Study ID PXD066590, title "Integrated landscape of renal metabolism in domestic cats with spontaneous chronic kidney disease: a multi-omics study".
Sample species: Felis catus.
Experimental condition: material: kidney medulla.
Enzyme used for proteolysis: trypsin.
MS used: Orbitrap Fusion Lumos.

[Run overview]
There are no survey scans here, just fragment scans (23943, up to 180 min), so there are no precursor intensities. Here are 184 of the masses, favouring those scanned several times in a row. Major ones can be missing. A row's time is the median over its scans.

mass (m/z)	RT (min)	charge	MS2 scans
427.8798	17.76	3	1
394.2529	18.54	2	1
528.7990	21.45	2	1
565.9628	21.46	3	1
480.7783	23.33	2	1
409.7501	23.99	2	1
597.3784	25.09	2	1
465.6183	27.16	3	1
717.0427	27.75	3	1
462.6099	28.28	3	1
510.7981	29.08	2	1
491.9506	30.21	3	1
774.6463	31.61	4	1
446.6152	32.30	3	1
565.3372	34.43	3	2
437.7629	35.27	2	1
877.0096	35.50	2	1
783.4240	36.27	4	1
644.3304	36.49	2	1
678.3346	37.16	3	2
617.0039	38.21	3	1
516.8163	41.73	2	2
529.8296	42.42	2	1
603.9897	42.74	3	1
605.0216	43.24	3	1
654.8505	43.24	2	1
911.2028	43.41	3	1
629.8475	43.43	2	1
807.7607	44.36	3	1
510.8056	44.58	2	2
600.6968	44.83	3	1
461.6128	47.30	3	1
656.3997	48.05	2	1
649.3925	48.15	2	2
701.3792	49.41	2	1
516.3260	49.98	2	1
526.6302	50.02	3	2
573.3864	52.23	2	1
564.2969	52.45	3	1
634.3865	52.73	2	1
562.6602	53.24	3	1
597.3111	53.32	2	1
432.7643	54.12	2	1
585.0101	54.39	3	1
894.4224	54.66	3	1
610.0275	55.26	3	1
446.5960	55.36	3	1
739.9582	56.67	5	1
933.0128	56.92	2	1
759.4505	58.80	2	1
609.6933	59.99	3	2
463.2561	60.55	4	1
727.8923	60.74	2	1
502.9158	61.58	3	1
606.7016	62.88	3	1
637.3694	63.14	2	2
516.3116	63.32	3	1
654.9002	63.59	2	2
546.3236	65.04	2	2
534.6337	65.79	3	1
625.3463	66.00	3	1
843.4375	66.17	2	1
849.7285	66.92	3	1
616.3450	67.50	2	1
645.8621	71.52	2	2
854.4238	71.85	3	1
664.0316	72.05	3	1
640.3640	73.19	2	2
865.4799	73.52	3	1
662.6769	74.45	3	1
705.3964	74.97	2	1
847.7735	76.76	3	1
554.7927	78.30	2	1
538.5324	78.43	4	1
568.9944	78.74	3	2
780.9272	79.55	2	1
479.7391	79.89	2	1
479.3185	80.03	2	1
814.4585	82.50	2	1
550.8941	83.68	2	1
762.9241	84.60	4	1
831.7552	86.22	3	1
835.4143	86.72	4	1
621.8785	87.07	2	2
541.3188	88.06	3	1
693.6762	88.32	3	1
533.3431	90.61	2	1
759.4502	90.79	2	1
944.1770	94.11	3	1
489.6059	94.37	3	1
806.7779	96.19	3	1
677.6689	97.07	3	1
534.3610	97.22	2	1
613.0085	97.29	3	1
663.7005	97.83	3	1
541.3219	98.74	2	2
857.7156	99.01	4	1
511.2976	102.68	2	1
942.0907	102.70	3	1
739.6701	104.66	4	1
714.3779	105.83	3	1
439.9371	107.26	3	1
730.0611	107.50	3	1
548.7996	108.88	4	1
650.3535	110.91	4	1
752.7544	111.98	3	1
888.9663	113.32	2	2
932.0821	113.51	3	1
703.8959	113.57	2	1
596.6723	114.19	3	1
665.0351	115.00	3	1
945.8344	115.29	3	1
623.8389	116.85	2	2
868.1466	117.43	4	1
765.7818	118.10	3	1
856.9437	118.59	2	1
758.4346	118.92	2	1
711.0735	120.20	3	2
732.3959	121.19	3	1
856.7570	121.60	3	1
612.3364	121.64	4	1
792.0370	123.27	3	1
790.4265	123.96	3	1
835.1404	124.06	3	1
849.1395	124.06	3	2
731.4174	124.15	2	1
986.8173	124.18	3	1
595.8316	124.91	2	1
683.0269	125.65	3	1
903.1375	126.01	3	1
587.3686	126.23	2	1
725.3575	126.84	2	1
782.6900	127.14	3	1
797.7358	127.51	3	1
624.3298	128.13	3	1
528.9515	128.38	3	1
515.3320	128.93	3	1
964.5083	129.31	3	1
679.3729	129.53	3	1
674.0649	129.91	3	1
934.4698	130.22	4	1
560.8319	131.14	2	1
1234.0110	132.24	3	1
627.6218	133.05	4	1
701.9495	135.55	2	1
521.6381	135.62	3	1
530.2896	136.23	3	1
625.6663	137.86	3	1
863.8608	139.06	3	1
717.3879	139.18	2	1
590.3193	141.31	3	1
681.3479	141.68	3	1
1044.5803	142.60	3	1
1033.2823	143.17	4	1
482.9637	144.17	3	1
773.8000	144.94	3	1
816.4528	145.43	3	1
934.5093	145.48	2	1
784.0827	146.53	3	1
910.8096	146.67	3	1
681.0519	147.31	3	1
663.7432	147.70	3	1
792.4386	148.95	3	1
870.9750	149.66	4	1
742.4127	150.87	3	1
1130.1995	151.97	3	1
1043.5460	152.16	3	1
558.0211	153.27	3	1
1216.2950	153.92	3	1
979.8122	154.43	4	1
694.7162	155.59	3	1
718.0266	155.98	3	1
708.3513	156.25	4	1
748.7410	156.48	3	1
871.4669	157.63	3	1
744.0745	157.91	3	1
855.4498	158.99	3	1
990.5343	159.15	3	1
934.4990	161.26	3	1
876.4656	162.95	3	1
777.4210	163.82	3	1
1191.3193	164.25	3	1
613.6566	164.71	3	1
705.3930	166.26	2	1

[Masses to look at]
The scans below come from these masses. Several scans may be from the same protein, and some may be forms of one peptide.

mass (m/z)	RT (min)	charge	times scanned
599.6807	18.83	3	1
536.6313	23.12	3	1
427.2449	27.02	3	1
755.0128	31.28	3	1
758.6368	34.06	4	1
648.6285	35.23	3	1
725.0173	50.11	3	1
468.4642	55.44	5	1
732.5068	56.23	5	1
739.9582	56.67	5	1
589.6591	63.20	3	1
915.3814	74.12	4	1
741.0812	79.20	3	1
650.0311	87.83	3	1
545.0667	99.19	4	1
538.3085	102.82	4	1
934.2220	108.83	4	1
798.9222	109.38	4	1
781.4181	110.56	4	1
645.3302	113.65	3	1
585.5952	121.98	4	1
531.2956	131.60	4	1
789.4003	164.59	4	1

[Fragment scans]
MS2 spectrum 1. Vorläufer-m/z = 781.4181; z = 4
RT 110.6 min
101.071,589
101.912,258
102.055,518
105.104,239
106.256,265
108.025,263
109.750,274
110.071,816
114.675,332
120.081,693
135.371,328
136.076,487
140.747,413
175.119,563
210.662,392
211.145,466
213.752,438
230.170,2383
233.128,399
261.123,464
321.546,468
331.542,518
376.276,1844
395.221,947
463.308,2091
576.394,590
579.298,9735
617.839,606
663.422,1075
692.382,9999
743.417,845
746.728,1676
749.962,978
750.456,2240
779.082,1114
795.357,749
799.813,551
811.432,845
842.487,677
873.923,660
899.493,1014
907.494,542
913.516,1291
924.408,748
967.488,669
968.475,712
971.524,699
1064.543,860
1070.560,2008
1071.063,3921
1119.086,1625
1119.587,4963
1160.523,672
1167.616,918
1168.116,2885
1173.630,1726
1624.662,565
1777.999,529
Proposed peptide: [TMT6plex]-SFDIPPPPMDEK[TMT6plex]HPYYSSISK[TMT6plex]
Confidence in the match: confident, 99%
Fragment matches: imm E at 102.06, imm H at 110.07, imm F at 120.08, imm Y at 136.08, int IP at 211.15, whole tag at 230.17, int PY-CO at 233.13, int PY at 261.12, y1 at 376.28, y2 at 463.31, y3 at 576.39, b3 at 579.30, y4 at 663.42, b4 at 692.38, y5 at 750.46, y6 at 913.52, int PMDEK[TMT6plex]H at 967.49, y14++ at 1070.56, y14++ M+1 at 1071.06, y15++ at 1119.09, y16++ at 1167.62, y8 at 1173.63

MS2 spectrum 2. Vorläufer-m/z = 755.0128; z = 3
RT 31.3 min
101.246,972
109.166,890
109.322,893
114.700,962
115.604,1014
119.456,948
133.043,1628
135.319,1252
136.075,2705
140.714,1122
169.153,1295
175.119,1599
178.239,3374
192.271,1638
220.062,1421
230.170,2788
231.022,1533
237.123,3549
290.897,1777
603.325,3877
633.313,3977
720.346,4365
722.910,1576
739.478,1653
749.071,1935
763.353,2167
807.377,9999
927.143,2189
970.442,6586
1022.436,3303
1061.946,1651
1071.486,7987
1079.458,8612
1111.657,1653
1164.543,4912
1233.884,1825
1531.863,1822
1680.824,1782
Proposed peptide: SRYPVC[Carbamidomethyl]GSDGITYSSGC[Carbamidomethyl]QLR
Confidence in the match: confident, 99%
Fragment matches: imm C(cam) at 133.04, imm Y at 136.08, y1 at 175.12, b5 at 603.33, y5 at 633.31, y6 at 720.35, b6 at 763.35, y7 at 807.38, y8 at 970.44, b9 at 1022.44, y9 at 1071.49, b10 at 1079.46

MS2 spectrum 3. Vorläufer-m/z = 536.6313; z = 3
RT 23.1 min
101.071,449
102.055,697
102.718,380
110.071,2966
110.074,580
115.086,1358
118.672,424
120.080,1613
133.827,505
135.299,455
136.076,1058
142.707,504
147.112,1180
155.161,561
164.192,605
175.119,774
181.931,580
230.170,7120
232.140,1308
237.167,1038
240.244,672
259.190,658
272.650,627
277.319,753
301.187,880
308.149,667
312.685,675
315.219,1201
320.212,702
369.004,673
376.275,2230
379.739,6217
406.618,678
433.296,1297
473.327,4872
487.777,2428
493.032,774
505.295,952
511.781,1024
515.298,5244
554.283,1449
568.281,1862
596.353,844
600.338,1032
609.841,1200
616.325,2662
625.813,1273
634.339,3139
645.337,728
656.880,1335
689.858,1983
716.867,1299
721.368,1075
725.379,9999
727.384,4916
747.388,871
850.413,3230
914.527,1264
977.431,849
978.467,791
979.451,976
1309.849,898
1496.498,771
Proposed peptide: [TMT6plex]-FQESEERPK[TMT6plex]
Confidence in the match: confident, 99%
Fragment matches: imm Q at 101.07, imm E at 102.06, imm F at 120.08, whole tag at 230.17, y2++ at 237.17, y3++ at 315.22, y1 at 376.28, y4++ at 379.74, y2 at 473.33, y6++ at 487.78, b2 at 505.30, b7++ at 568.28, y8++ at 616.33, b3 at 634.34, b4 at 721.37, b5 at 850.41, b6 at 979.45

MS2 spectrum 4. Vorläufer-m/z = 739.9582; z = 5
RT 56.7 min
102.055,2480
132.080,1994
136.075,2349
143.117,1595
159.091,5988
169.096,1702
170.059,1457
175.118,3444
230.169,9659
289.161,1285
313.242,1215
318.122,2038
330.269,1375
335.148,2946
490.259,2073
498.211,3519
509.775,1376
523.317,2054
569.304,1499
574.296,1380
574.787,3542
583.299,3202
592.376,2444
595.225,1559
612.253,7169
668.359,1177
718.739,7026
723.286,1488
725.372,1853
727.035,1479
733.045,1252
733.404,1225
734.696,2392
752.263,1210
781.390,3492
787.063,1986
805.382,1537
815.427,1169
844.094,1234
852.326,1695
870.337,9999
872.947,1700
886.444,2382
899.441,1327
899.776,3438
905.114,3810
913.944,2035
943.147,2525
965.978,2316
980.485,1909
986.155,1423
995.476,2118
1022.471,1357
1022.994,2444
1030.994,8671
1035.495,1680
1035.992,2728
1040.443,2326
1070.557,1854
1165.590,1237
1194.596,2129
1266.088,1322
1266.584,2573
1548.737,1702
Proposed peptide: WSDNAPHK[TMT6plex]PNYSPDK[TMT6plex]YPAEGLEENYC[Carbamidomethyl]R
Confidence in the match: fairly confident, 90%
Fragment matches: imm E at 102.06, imm Y at 136.08, imm W at 159.09, y1 at 175.12, whole tag at 230.17, y2-NH3 at 318.12, y2 at 335.15, y3 at 498.21, b8-H2O++ at 574.30, b8-NH3++ at 574.79, b8++ at 583.30, int PHK[TMT6plex] at 592.38, y4-NH3 at 595.23, y4 at 612.25, y5-H2O at 723.29, int PDK[TMT6plex]Y at 733.40, b16+++ at 787.06, b12-NH3++ at 805.38, y6-H2O at 852.33, y6 at 870.34, b20+++ at 905.11, y15++ at 1035.50, y15++ M+1 at 1035.99, y8 at 1040.44, b8 at 1165.59, y19++ at 1266.09, y19++ M+1 at 1266.58

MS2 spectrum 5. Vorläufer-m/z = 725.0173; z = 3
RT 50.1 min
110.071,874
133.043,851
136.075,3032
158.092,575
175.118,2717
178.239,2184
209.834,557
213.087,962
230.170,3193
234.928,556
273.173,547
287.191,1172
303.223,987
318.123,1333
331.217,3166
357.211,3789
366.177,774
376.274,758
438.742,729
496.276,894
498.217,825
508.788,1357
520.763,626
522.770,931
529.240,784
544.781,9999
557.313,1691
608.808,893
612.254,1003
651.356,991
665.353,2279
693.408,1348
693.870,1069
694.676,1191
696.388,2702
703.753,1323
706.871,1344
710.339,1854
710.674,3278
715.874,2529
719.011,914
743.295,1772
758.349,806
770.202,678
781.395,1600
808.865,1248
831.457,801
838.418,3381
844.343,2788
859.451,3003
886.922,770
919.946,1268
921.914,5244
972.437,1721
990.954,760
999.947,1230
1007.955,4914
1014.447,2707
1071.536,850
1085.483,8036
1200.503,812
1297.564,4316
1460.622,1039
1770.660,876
Proposed peptide: [TMT6plex]-TPERYPDAGLTMNYC[Carbamidomethyl]R
Confidence in the match: confident, 99%
Fragment matches: imm C(cam) at 133.04, imm Y at 136.08, y1-NH3 at 158.09, y1 at 175.12, int PD at 213.09, whole tag at 230.17, a1 at 303.22, y2-NH3 at 318.12, b1 at 331.22, b4++ at 357.21, b5++ at 438.74, y3 at 498.22, b7++ at 544.78, b3 at 557.31, b9++ at 608.81, y4 at 612.25, b10++ at 665.35, b4-NH3 at 696.39, b11-H2O++ at 706.87, b11++ at 715.87, precursor-H2O+++ at 719.01, y5 at 743.30, int PERYPD at 758.35, b12++ at 781.40, y13++ at 808.87, b13++ at 838.42, y6 at 844.34, b5-NH3 at 859.45, b14++ at 919.95, y15++ at 921.91, b15-H2O++ at 990.95, y8 at 1014.45, b7-NH3 at 1071.54, y9 at 1085.48, y10 at 1200.50, y11 at 1297.56, y12 at 1460.62

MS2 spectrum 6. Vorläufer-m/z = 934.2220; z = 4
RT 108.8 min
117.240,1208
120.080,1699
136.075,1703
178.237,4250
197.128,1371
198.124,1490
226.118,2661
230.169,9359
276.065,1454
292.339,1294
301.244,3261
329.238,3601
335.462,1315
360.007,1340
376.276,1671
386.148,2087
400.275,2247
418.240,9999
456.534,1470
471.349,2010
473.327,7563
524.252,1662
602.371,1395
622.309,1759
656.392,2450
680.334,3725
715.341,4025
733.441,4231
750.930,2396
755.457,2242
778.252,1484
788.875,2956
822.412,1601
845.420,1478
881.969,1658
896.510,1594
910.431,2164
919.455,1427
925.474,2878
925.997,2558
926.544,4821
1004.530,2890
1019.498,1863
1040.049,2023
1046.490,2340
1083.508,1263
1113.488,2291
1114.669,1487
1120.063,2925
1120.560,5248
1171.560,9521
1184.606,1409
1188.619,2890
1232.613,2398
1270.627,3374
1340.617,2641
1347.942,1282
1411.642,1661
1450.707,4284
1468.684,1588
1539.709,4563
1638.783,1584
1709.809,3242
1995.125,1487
Proposed peptide: K[TMT6plex]LFDYC[Carbamidomethyl]DVPQC[Carbamidomethyl]ASASFDC[Carbamidomethyl]GK[TMT6plex]PQVEPK[TMT6plex]
Confidence in the match: confident, 99%
Fragment matches: imm F at 120.08, imm Y at 136.08, whole tag at 230.17, y1 at 376.28, int PQC[Carbamidomethyl] at 386.15, b2 at 471.35, y2 at 473.33, y3 at 602.37, b4 at 733.44, y9++ at 750.93, y11++ at 881.97, b5 at 896.51, y6 at 926.54, y14++ at 1004.53, y15++ at 1040.05, y16++ at 1120.06, y16++ M+1 at 1120.56, b7 at 1171.56, y18++ at 1232.61, b8 at 1270.63

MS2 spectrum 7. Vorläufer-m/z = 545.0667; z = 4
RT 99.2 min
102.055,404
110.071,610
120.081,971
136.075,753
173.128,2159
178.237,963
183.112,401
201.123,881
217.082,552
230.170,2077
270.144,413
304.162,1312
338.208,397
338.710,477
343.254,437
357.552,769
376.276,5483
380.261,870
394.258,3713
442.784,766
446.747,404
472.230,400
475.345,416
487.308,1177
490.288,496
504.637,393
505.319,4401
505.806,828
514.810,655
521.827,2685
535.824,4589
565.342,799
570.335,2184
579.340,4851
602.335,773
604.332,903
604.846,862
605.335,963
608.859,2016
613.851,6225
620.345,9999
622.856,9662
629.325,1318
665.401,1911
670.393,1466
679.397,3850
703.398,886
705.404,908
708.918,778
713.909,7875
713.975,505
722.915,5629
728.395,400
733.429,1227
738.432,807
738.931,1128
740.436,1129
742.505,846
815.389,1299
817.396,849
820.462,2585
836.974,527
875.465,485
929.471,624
Proposed peptide: [TMT6plex]-EK[TMT6plex]APWSSLSIDEK[TMT6plex]
Confidence in the match: confident, 98%
Fragment matches: imm E at 102.06, int SL-CO at 173.13, int SL-H2O at 183.11, int SL at 201.12, whole tag at 230.17, y1 at 376.28, b3++ at 394.26, b4++ at 442.78, y2-H2O at 487.31, y2 at 505.32, b5++ at 535.82, b6-H2O++ at 570.34, b6++ at 579.34, y3-H2O at 602.34, b7-H2O++ at 613.85, y3 at 620.35, b7++ at 622.86, b8-H2O++ at 670.39, b8++ at 679.40, b9-H2O++ at 713.91, b9++ at 722.92, y4 at 733.43, y5 at 820.46, b11++ at 836.97

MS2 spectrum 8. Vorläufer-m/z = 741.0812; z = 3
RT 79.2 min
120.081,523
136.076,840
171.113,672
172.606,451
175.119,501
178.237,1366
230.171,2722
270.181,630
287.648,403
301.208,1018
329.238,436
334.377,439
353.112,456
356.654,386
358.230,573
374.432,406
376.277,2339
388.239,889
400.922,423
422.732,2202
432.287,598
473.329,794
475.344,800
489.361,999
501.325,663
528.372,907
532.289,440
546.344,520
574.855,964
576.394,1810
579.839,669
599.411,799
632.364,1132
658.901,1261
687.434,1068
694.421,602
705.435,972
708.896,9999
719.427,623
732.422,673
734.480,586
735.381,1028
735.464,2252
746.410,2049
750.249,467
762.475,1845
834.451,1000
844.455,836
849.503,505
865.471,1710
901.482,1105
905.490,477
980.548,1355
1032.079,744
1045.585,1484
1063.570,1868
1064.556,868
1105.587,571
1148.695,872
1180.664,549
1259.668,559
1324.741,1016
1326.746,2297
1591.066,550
Proposed peptide: YAGLK[TMT6plex]PGELPTC[Carbamidomethyl]ESLK[TMT6plex]
Confidence in the match: confident, 99%
Fragment matches: imm Y at 136.08, whole tag at 230.17, y1 at 376.28, y2 at 489.36, int GLK[TMT6plex] at 528.37, y7++ at 532.29, y3 at 576.39, b9++ at 579.84, int AGLK[TMT6plex] at 599.41, y4-H2O at 687.43, y4 at 705.44, a5 at 734.48, b5 at 762.48, y5 at 865.47, b8 at 1045.59, y7 at 1063.57

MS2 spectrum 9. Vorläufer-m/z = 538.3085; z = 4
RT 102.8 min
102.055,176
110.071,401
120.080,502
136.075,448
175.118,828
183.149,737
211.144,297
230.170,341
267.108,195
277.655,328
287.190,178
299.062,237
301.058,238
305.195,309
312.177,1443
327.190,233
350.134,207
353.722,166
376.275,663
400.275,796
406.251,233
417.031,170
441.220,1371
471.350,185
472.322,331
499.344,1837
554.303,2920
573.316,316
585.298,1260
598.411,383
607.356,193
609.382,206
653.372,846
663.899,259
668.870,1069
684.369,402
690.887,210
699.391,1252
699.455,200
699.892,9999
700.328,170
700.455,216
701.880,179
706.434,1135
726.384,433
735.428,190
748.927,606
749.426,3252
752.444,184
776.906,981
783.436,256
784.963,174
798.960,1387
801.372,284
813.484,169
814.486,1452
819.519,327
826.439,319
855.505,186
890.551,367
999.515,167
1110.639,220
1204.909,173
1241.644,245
Proposed peptide: [TMT6plex]-GLVVTDLRAEDVVLEHR
Confidence in the match: confident, 99%
Fragment matches: imm E at 102.06, imm H at 110.07, y1 at 175.12, whole tag at 230.17, int EH at 267.11, y4++ at 277.66, b1 at 287.19, y2 at 312.18, y5++ at 327.19, b2 at 400.28, y3 at 441.22, a3 at 471.35, b3 at 499.34, y4 at 554.30, b4 at 598.41, y5 at 653.37, y11++ at 668.87, b11-H2O++ at 690.89, b5 at 699.46, b11++ at 699.89, y12++ at 726.38, b12++ at 749.43, y6 at 752.44, y13++ at 776.91, b13++ at 798.96, b6 at 814.49, y14++ at 826.44, b14++ at 855.51

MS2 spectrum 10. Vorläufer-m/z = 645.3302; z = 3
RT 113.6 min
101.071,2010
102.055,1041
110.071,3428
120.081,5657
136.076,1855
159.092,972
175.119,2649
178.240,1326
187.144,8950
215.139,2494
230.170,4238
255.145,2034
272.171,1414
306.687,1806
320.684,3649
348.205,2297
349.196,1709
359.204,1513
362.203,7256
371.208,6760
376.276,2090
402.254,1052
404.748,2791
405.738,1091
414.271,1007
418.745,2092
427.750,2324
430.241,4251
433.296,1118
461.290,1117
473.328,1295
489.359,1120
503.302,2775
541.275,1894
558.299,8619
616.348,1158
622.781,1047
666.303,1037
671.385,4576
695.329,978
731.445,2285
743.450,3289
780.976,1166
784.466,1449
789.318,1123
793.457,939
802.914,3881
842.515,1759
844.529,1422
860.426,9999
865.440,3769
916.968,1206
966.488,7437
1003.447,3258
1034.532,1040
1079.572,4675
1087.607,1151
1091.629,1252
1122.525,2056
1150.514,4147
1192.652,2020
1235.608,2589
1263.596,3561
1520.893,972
Proposed peptide: no confident match

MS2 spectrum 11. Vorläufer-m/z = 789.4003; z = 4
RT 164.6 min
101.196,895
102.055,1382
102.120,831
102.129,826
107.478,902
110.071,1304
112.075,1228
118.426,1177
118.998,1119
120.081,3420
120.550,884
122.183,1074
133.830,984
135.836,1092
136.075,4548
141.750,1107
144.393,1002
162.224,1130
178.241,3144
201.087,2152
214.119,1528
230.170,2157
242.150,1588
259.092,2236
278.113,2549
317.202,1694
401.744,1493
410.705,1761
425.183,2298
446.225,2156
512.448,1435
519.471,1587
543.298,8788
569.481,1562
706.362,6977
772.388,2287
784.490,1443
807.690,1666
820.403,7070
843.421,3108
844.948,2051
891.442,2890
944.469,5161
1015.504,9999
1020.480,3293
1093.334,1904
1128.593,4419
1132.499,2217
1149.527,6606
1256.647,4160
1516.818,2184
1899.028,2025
Proposed peptide: [TMT6plex]-SPEYNAEELVNYFLQLATAQGQHFR
Confidence in the match: confident, 99%
Fragment matches: imm E at 102.06, imm H at 110.07, imm F at 120.08, imm Y at 136.08, int AE at 201.09, int VN at 214.12, whole tag at 230.17, int LQ at 242.15, int EE at 259.09, int YN at 278.11, b1 at 317.20, int NYF at 425.18, b3 at 543.30, b4 at 706.36, y6 at 772.39, b5 at 820.40, y7 at 843.42, b6 at 891.44, y8 at 944.47, y9 at 1015.50, b7 at 1020.48, y10 at 1128.59, b8-NH3 at 1132.50, b8 at 1149.53, y11 at 1256.65, y13 at 1516.82

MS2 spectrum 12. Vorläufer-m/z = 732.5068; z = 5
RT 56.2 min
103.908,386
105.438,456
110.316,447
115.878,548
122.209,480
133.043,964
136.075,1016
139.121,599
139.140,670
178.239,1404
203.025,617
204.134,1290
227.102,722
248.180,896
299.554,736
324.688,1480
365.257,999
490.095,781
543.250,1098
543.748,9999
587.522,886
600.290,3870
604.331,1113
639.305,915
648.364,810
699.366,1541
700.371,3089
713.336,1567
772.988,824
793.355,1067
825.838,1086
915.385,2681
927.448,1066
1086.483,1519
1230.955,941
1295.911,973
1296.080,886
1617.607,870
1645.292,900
Proposed peptide: [TMT6plex]-RFDYC[Carbamidomethyl]DIPEC[Carbamidomethyl]EDEC[Carbamidomethyl]MHC[Carbamidomethyl]SGENYEGK[TMT6plex]
Confidence in the match: fairly confident, 90%
Fragment matches: imm C(cam) at 133.04, imm Y at 136.08, int PE at 227.10, b3++ at 324.69, b6++ at 543.75, b7++ at 600.29, b3 at 648.36, b9++ at 713.34, b10++ at 793.36, b12++ at 915.39, b6 at 1086.48

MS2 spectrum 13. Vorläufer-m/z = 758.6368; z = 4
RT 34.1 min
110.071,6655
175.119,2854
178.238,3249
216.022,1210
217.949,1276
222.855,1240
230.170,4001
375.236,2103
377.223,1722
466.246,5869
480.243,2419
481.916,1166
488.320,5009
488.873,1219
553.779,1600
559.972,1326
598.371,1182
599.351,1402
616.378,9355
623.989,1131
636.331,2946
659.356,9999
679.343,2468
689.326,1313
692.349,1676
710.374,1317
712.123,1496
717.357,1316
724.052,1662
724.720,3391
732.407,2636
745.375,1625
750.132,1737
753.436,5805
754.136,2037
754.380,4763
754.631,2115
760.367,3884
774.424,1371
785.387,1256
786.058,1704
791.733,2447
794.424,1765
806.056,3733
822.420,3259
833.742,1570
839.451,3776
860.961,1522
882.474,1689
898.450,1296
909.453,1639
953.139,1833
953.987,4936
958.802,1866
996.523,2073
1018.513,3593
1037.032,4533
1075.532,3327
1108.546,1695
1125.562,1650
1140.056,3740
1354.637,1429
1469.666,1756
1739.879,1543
Proposed peptide: ADK[TMT6plex]DYHFK[TMT6plex]VDNDENEHQLSLR
Confidence in the match: confident, 99%
Fragment matches: imm H at 110.07, y1 at 175.12, whole tag at 230.17, y3 at 375.24, y6++ at 377.22, b6++ at 480.24, y4 at 488.32, b7++ at 553.78, b10+++ at 559.97, y5-H2O at 598.37, y5-NH3 at 599.35, y5 at 616.38, b12+++ at 636.33, b4 at 659.36, b13+++ at 679.34, y19++++ at 712.12, b14+++ at 717.36, b8++ at 732.41, y6 at 753.44, precursor-H2O++++ at 754.14, precursor-NH3++++ at 754.38, precursor-NH3++++ M+1 at 754.63, b15+++ at 760.37, y17+++ at 791.73, a5 at 794.42, b16+++ at 806.06, b5 at 822.42, b10++ at 839.45, y7 at 882.47, b20+++ at 953.14, b12++ at 953.99, y8 at 996.52, b13++ at 1018.51, y15++ at 1037.03, b14++ at 1075.53, y9-NH3 at 1108.55, y9 at 1125.56, b15++ at 1140.06, y11 at 1354.64, y12 at 1469.67

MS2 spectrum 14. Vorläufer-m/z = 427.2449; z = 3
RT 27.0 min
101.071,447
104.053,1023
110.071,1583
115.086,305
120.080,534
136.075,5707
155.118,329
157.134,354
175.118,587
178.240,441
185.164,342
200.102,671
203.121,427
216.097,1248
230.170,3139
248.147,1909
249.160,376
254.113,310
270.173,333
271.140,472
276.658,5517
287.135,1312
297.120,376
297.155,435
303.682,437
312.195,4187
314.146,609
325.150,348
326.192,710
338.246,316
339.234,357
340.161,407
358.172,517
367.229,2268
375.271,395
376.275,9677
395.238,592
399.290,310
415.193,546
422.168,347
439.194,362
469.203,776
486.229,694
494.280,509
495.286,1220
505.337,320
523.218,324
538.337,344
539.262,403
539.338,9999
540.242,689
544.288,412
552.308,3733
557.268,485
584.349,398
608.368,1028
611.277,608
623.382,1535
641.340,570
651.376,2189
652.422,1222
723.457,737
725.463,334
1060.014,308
Proposed peptide: TNAQAAALYK[TMT6plex]
Confidence in the match: confident, 99%
Fragment matches: imm Q at 101.07, imm Y at 136.08, int AQ at 200.10, b2 at 216.10, whole tag at 230.17, y2++ at 270.17, int AQA at 271.14, b3 at 287.14, int NAQ at 314.15, y1 at 376.28, b4 at 415.19, b5-NH3 at 469.20, b5 at 486.23, y2 at 539.34, b6-NH3 at 540.24, b6 at 557.27, b7-NH3 at 611.28, y3 at 652.42, y4 at 723.46

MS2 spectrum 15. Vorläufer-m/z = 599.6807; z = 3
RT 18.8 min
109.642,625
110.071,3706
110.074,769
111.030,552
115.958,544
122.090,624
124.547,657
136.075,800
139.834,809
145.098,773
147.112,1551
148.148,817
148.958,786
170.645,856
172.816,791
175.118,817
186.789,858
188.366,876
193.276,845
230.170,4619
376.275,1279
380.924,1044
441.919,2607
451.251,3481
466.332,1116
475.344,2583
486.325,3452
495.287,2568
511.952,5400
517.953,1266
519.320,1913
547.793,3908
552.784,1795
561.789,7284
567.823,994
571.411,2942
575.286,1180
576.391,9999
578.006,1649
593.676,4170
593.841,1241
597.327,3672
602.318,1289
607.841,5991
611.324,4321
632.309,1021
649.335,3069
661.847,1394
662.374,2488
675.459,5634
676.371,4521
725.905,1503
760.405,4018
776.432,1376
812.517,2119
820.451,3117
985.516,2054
Proposed peptide: EESGK[TMT6plex]PGAHVTVK[TMT6plex]
Confidence in the match: confident, 99%
Fragment matches: imm H at 110.07, whole tag at 230.17, y1 at 376.28, y2 at 475.34, y8++ at 519.32, b9-H2O++ at 552.78, b9++ at 561.79, y3 at 576.39, precursor-H2O+++ at 593.68, b10-H2O++ at 602.32, b10++ at 611.32, b11++ at 661.85, y4 at 675.46, b5 at 760.41, y5 at 812.52, b8 at 985.52

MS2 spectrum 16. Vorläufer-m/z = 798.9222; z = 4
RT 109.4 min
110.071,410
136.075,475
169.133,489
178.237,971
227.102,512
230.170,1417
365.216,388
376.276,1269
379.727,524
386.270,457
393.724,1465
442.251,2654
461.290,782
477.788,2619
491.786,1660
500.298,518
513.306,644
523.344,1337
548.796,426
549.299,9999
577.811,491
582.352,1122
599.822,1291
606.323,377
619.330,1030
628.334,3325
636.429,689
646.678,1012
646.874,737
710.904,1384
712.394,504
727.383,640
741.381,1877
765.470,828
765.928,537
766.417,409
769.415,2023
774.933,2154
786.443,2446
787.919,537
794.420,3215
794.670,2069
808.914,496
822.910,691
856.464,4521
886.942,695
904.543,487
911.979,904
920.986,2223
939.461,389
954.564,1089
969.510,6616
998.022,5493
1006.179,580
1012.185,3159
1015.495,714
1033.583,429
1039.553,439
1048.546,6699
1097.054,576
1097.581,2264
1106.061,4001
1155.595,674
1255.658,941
Proposed peptide: [TMT6plex]-RQASGGPVDTGPEYQQELERELFK[TMT6plex]
Confidence in the match: confident, 99%
Fragment matches: imm Y at 136.08, int PE at 227.10, whole tag at 230.17, b5++ at 365.22, y1 at 376.28, b1 at 386.27, b6++ at 393.72, b7++ at 442.25, y5++ at 461.29, b8++ at 491.79, y2 at 523.34, b9++ at 549.30, y7++ at 582.35, b10++ at 599.82, b11-H2O++ at 619.33, b11++ at 628.33, y3 at 636.43, y13+++ at 646.68, y8++ at 646.87, y9++ at 710.90, b5-NH3 at 712.39, b13++ at 741.38, y4 at 765.47, y10-H2O++ at 765.93, y10-NH3++ at 766.42, b6-NH3 at 769.42, y10++ at 774.93, b6 at 786.44, precursor-H2O++++ at 794.42, precursor-NH3++++ at 794.67, b14++ at 822.91, y11++ at 856.46, b15++ at 886.94, y5-NH3 at 904.54, y12-H2O++ at 911.98, y12++ at 920.99, y13++ at 969.51, y14++ at 998.02, b17++ at 1015.50, y6-NH3 at 1033.58, y15++ at 1048.55, y16-H2O++ at 1097.05, b9 at 1097.58, y16++ at 1106.06, y17++ at 1155.60, b11 at 1255.66

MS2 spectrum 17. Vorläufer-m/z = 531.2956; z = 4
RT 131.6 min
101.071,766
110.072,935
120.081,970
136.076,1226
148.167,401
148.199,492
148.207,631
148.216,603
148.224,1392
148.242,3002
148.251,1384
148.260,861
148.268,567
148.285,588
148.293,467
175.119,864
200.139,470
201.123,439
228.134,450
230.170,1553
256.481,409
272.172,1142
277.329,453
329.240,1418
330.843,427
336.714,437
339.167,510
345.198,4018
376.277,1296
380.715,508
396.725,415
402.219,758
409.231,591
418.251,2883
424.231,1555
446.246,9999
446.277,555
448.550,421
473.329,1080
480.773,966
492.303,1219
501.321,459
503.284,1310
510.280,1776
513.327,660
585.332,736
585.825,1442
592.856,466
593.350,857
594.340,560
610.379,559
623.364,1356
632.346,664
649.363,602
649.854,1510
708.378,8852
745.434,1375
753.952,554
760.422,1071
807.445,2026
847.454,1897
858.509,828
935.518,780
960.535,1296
Proposed peptide: [TMT6plex]-VYTDVQQVLSHLTHPR
Confidence in the match: confident, 99%
Fragment matches: imm Q at 101.07, imm H at 110.07, imm Y at 136.08, y1 at 175.12, int VQ-CO at 200.14, int LS at 201.12, int VQ at 228.13, whole tag at 230.17, y2 at 272.17, b1 at 329.24, y6++ at 380.72, y3 at 409.23, y7++ at 424.23, y8++ at 480.77, b2 at 492.30, y4 at 510.28, y10-H2O++ at 585.33, y10-NH3++ at 585.83, b3 at 593.35, y10++ at 594.34, y5 at 623.36, y11-H2O++ at 649.36, y11-NH3++ at 649.85, b4 at 708.38, y6 at 760.42, b5 at 807.45, y7 at 847.45, y8 at 960.54

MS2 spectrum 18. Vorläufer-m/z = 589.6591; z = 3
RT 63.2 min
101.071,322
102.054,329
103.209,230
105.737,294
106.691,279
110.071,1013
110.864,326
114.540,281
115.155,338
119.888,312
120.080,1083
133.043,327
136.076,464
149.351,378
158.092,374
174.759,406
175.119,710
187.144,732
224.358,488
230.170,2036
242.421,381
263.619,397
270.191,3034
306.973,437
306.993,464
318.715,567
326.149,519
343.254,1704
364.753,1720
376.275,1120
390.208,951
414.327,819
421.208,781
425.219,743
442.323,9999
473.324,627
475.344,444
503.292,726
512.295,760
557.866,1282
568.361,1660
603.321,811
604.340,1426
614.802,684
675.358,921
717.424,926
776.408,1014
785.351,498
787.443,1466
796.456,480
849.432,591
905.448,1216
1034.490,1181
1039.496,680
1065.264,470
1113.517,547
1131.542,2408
Proposed peptide: [TMT6plex]-LVPPPEETYSLHR
Confidence in the match: confident, 99%
Fragment matches: imm E at 102.05, imm H at 110.07, imm Y at 136.08, y1-NH3 at 158.09, y1 at 175.12, whole tag at 230.17, b1 at 343.25, a2 at 414.33, int PPPE at 421.21, b2 at 442.32, y4 at 512.30, y10++ at 614.80, y5 at 675.36, y6 at 776.41, y7 at 905.45, y8 at 1034.49, y9 at 1131.54

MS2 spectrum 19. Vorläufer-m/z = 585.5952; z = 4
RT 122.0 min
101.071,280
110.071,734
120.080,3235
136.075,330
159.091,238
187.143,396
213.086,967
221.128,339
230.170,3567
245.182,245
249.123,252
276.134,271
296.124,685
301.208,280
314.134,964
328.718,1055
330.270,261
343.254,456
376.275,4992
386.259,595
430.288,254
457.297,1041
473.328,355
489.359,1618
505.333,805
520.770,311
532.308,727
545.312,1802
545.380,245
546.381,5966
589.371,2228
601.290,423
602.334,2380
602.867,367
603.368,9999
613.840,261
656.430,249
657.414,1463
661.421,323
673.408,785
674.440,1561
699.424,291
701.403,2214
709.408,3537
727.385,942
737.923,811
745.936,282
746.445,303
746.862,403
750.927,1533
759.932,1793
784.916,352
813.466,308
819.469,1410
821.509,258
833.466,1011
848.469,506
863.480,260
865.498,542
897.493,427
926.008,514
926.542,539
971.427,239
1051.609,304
Proposed peptide: [TMT6plex]-LSDGVFK[TMT6plex]PDTFQGLK[TMT6plex]
Confidence in the match: confident, 99%
Fragment matches: imm Q at 101.07, imm F at 120.08, int PD at 213.09, int TF-CO at 221.13, whole tag at 230.17, y2++ at 245.18, int TF at 249.12, int FQ at 276.13, int PDT-H2O at 296.12, int PDT at 314.13, b1 at 343.25, y1 at 376.28, b2 at 430.29, y2 at 489.36, int FK[TMT6plex] at 505.33, b3 at 545.31, y3 at 546.38, b4 at 602.33, b7++ at 603.37, y4-H2O at 656.43, y4-NH3 at 657.41, int GVFK[TMT6plex] at 661.42, a5 at 673.41, y4 at 674.44, b5 at 701.40, b9++ at 709.41, y9++ at 746.45, b10-H2O++ at 750.93, b10++ at 759.93, y5 at 821.51, b11++ at 833.47, b6 at 848.47, b12++ at 897.49, b13++ at 926.01

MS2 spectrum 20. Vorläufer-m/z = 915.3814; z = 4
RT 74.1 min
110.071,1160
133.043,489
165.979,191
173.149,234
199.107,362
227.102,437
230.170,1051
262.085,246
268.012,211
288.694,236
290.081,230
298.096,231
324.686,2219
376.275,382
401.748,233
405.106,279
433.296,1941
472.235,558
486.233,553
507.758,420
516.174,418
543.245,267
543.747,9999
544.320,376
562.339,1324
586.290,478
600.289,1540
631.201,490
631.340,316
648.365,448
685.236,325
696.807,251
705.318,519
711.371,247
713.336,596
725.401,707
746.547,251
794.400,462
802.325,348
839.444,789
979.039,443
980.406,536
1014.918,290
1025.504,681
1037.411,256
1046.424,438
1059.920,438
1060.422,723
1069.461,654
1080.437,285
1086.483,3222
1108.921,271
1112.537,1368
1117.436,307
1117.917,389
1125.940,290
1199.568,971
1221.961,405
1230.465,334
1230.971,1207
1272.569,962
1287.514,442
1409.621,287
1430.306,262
Same neutral mass as scan 12, at another charge, but 18 min later. Recurring here: that scan's b3, b3++, b6, b6++, b7++ and b9++.
Proposed peptide: [TMT6plex]-RFDYC[Carbamidomethyl]DIPEC[Carbamidomethyl]EDEC[Carbamidomethyl]MHC[Carbamidomethyl]SGENYEGK[TMT6plex]
Confidence in the match: confident, 99%
Fragment matches: imm H at 110.07, imm C(cam) at 133.04, int PE-CO at 199.11, int PE at 227.10, whole tag at 230.17, int EC[Carbamidomethyl]-CO at 262.09, int EC[Carbamidomethyl] at 290.08, int HC[Carbamidomethyl] at 298.10, b3++ at 324.69, y1 at 376.28, int C[Carbamidomethyl]ED at 405.11, y2 at 433.30, b5++ at 486.23, int PEC[Carbamidomethyl]E at 516.17, b6++ at 543.75, y3 at 562.34, b7++ at 600.29, int PEC[Carbamidomethyl]ED at 631.20, b3-NH3 at 631.34, b3 at 648.37, y10-NH3++ at 696.81, y10++ at 705.32, b9++ at 713.34, y4 at 725.40, b4-NH3 at 794.40, y5 at 839.44, y7 at 1025.50, y15++ at 1037.41, b14++ at 1059.92, b14++ M+1 at 1060.42, b6-NH3 at 1069.46, b6 at 1086.48, y8 at 1112.54, b7 at 1199.57, y18-NH3++ at 1221.96, y18++ at 1230.47, y9 at 1272.57, y10 at 1409.62

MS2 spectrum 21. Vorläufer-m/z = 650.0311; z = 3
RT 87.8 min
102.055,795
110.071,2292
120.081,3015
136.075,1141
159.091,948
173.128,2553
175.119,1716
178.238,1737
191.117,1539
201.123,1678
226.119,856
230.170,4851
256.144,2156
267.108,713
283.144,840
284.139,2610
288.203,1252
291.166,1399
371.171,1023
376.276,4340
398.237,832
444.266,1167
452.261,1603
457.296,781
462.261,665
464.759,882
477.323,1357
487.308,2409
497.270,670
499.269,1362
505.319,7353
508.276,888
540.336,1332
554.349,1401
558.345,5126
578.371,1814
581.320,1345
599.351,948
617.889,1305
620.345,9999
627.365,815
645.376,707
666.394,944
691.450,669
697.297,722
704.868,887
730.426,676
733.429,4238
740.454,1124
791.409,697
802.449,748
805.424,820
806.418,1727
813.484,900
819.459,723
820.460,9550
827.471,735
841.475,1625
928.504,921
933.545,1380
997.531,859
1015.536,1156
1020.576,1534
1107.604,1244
Relative to scan 7, this peptide measures about 229.17 Da lighter. Shared peaks include that scan's y1, y2, y3, y4 and y5. Moved by the same mass, divided by the ion's charge: scan 7's b6++ to 464.76, b7++ to 508.28.
Proposed peptide: EK[TMT6plex]APWSSLSIDEK[TMT6plex]
Confidence in the match: confident, 98%
Fragment matches: a1 at 102.06, imm W at 159.09, int SL-CO at 173.13, int SL at 201.12, whole tag at 230.17, int PW-CO at 256.14, int PW at 284.14, int PWS at 371.17, y1 at 376.28, b6++ at 464.76, b2 at 487.31, b7-H2O++ at 499.27, y2 at 505.32, b7++ at 508.28, b3-H2O at 540.34, b3 at 558.35, y3 at 620.35, y4 at 733.43, y5-H2O at 802.45, a5 at 813.48, y5 at 820.46, b5 at 841.48, b6 at 928.50, y6 at 933.55, b7-H2O at 997.53, b7 at 1015.54, y7 at 1020.58, y8 at 1107.60

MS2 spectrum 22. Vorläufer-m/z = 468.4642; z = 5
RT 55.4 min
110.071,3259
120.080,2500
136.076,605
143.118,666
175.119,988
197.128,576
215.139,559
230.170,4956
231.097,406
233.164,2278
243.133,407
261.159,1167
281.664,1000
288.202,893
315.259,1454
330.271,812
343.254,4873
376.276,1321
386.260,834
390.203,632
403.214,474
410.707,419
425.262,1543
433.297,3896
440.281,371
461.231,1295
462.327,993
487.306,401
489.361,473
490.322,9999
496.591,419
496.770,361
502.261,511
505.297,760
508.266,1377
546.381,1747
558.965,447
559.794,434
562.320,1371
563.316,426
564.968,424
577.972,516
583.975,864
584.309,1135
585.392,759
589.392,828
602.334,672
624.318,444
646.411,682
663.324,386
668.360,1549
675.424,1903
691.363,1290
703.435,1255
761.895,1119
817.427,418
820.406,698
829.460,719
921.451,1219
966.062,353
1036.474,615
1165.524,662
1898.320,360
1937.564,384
Proposed peptide: [TMT6plex]-LFVGGIK[TMT6plex]EDTEEHHLR
Confidence in the match: tentative, 50%
Alternative assignments: [TMT6plex]-IFVGGIK[TMT6plex]EDTEEHHLR - tentative, 50%
Fragment matches for the first candidate: imm H at 110.07, imm F at 120.08, y1 at 175.12, whole tag at 230.17, int TE at 231.10, y4++ at 281.66, y2 at 288.20, a1 at 315.26, b1 at 343.25, y6++ at 410.71, y3 at 425.26, y7++ at 461.23, a2 at 462.33, int K[TMT6plex]E at 487.31, b2 at 490.32, y10+++ at 508.27, y4 at 562.32, y12+++ at 564.97, y13+++ at 583.98, y13+++ M+1 at 584.31, int GGIK[TMT6plex] at 585.39, b3 at 589.39, int K[TMT6plex]ED at 602.33, b4 at 646.41, y5 at 691.36, b5 at 703.44, y10++ at 761.90, y6 at 820.41, y7 at 921.45, y8 at 1036.47, y9 at 1165.52

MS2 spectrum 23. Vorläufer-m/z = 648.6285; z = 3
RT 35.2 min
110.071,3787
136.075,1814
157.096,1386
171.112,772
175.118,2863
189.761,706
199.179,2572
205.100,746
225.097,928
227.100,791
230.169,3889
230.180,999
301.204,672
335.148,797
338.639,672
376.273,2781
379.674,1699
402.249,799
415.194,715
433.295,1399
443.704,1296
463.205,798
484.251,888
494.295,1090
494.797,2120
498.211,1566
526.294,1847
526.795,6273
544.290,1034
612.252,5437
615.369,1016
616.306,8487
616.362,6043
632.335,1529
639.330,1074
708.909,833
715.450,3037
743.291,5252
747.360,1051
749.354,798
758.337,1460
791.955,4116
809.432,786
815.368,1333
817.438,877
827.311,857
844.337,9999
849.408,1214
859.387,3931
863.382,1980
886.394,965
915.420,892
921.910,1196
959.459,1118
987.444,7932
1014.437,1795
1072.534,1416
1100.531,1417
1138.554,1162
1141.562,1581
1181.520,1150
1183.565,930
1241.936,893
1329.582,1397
Against scan 5, this peptide measures about 229.17 Da lighter. Recurring here: that scan's y1, y3, y4, y5, y6, y8 and y15++.
Proposed peptide: TPERYPDAGLTMNYC[Carbamidomethyl]R
Confidence in the match: confident, 99%
Fragment matches: imm Y at 136.08, a2 at 171.11, y1 at 175.12, y2 at 335.15, b4 at 484.25, y3 at 498.21, y4 at 612.25, y5 at 743.29, int PERYPD at 758.34, y6-NH3 at 827.31, y6 at 844.34, b7 at 859.39, y15++ at 921.91, b9 at 987.44, y8 at 1014.44, a10 at 1072.53, b10 at 1100.53, b11-H2O at 1183.57

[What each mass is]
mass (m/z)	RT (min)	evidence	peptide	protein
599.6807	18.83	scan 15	EESGK[TMT6plex]PGAHVTVK[TMT6plex]	HNRNPA2B1
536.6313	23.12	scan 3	[TMT6plex]-FQESEERPK[TMT6plex]	HSPA4
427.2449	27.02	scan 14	TNAQAAALYK[TMT6plex]	CAPG
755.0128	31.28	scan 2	SRYPVC[Carbamidomethyl]GSDGITYSSGC[Carbamidomethyl]QLR	IGFBP7
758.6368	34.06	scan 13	ADK[TMT6plex]DYHFK[TMT6plex]VDNDENEHQLSLR	NPM1
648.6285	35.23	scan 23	TPERYPDAGLTMNYC[Carbamidomethyl]R	PLG
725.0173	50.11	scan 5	[TMT6plex]-TPERYPDAGLTMNYC[Carbamidomethyl]R	PLG
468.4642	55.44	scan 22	[TMT6plex]-LFVGGIK[TMT6plex]EDTEEHHLR (I or L uncertain)	HNRNPA2B1
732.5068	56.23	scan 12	[TMT6plex]-RFDYC[Carbamidomethyl]DIPEC[Carbamidomethyl]EDEC[Carbamidomethyl]MHC[Carbamidomethyl]SGENYEGK[TMT6plex]	PLG
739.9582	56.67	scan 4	WSDNAPHK[TMT6plex]PNYSPDK[TMT6plex]YPAEGLEENYC[Carbamidomethyl]R	PLG
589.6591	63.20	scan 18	[TMT6plex]-LVPPPEETYSLHR	COQ8A
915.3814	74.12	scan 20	[TMT6plex]-RFDYC[Carbamidomethyl]DIPEC[Carbamidomethyl]EDEC[Carbamidomethyl]MHC[Carbamidomethyl]SGENYEGK[TMT6plex]	PLG
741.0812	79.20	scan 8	YAGLK[TMT6plex]PGELPTC[Carbamidomethyl]ESLK[TMT6plex]	PGAM2
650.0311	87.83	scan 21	EK[TMT6plex]APWSSLSIDEK[TMT6plex]	COX4I1
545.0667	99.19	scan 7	[TMT6plex]-EK[TMT6plex]APWSSLSIDEK[TMT6plex]	COX4I1
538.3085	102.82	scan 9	[TMT6plex]-GLVVTDLRAEDVVLEHR	Chitinase domain-containing protein 1 (A0ABI7W529)
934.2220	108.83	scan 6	K[TMT6plex]LFDYC[Carbamidomethyl]DVPQC[Carbamidomethyl]ASASFDC[Carbamidomethyl]GK[TMT6plex]PQVEPK[TMT6plex]	PLG
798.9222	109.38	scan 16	[TMT6plex]-RQASGGPVDTGPEYQQELERELFK[TMT6plex]	ATP5PF
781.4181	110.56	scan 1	[TMT6plex]-SFDIPPPPMDEK[TMT6plex]HPYYSSISK[TMT6plex]	PGAM2
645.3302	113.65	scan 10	unknown	-
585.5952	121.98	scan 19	[TMT6plex]-LSDGVFK[TMT6plex]PDTFQGLK[TMT6plex]	PRELP
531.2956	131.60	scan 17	[TMT6plex]-VYTDVQQVLSHLTHPR	TTLL12
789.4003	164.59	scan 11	[TMT6plex]-SPEYNAEELVNYFLQLATAQGQHFR	MAN2B1

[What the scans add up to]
- Scans 1 and 8: 2 peptides of Phosphoglycerate mutase (PGAM2, A0ABI7X650). These scans cover residues 118-138 and 142-157 of its 253 residues.
- Scans 4, 5, 6, 12, 20 and 23: 4 peptides of Plasminogen (PLG, A0ABI7ZLQ3). These scans cover residues 127-153, 172-196, 414-429 and 552-577 of its 812 residues.
- Scans 15 and 22: 2 peptides of Heterogeneous nuclear ribonucleoproteins A2/B1 (HNRNPA2B1, A0ABI7XMU6). These scans cover residues 146-158 and 160-175 of its 399 residues.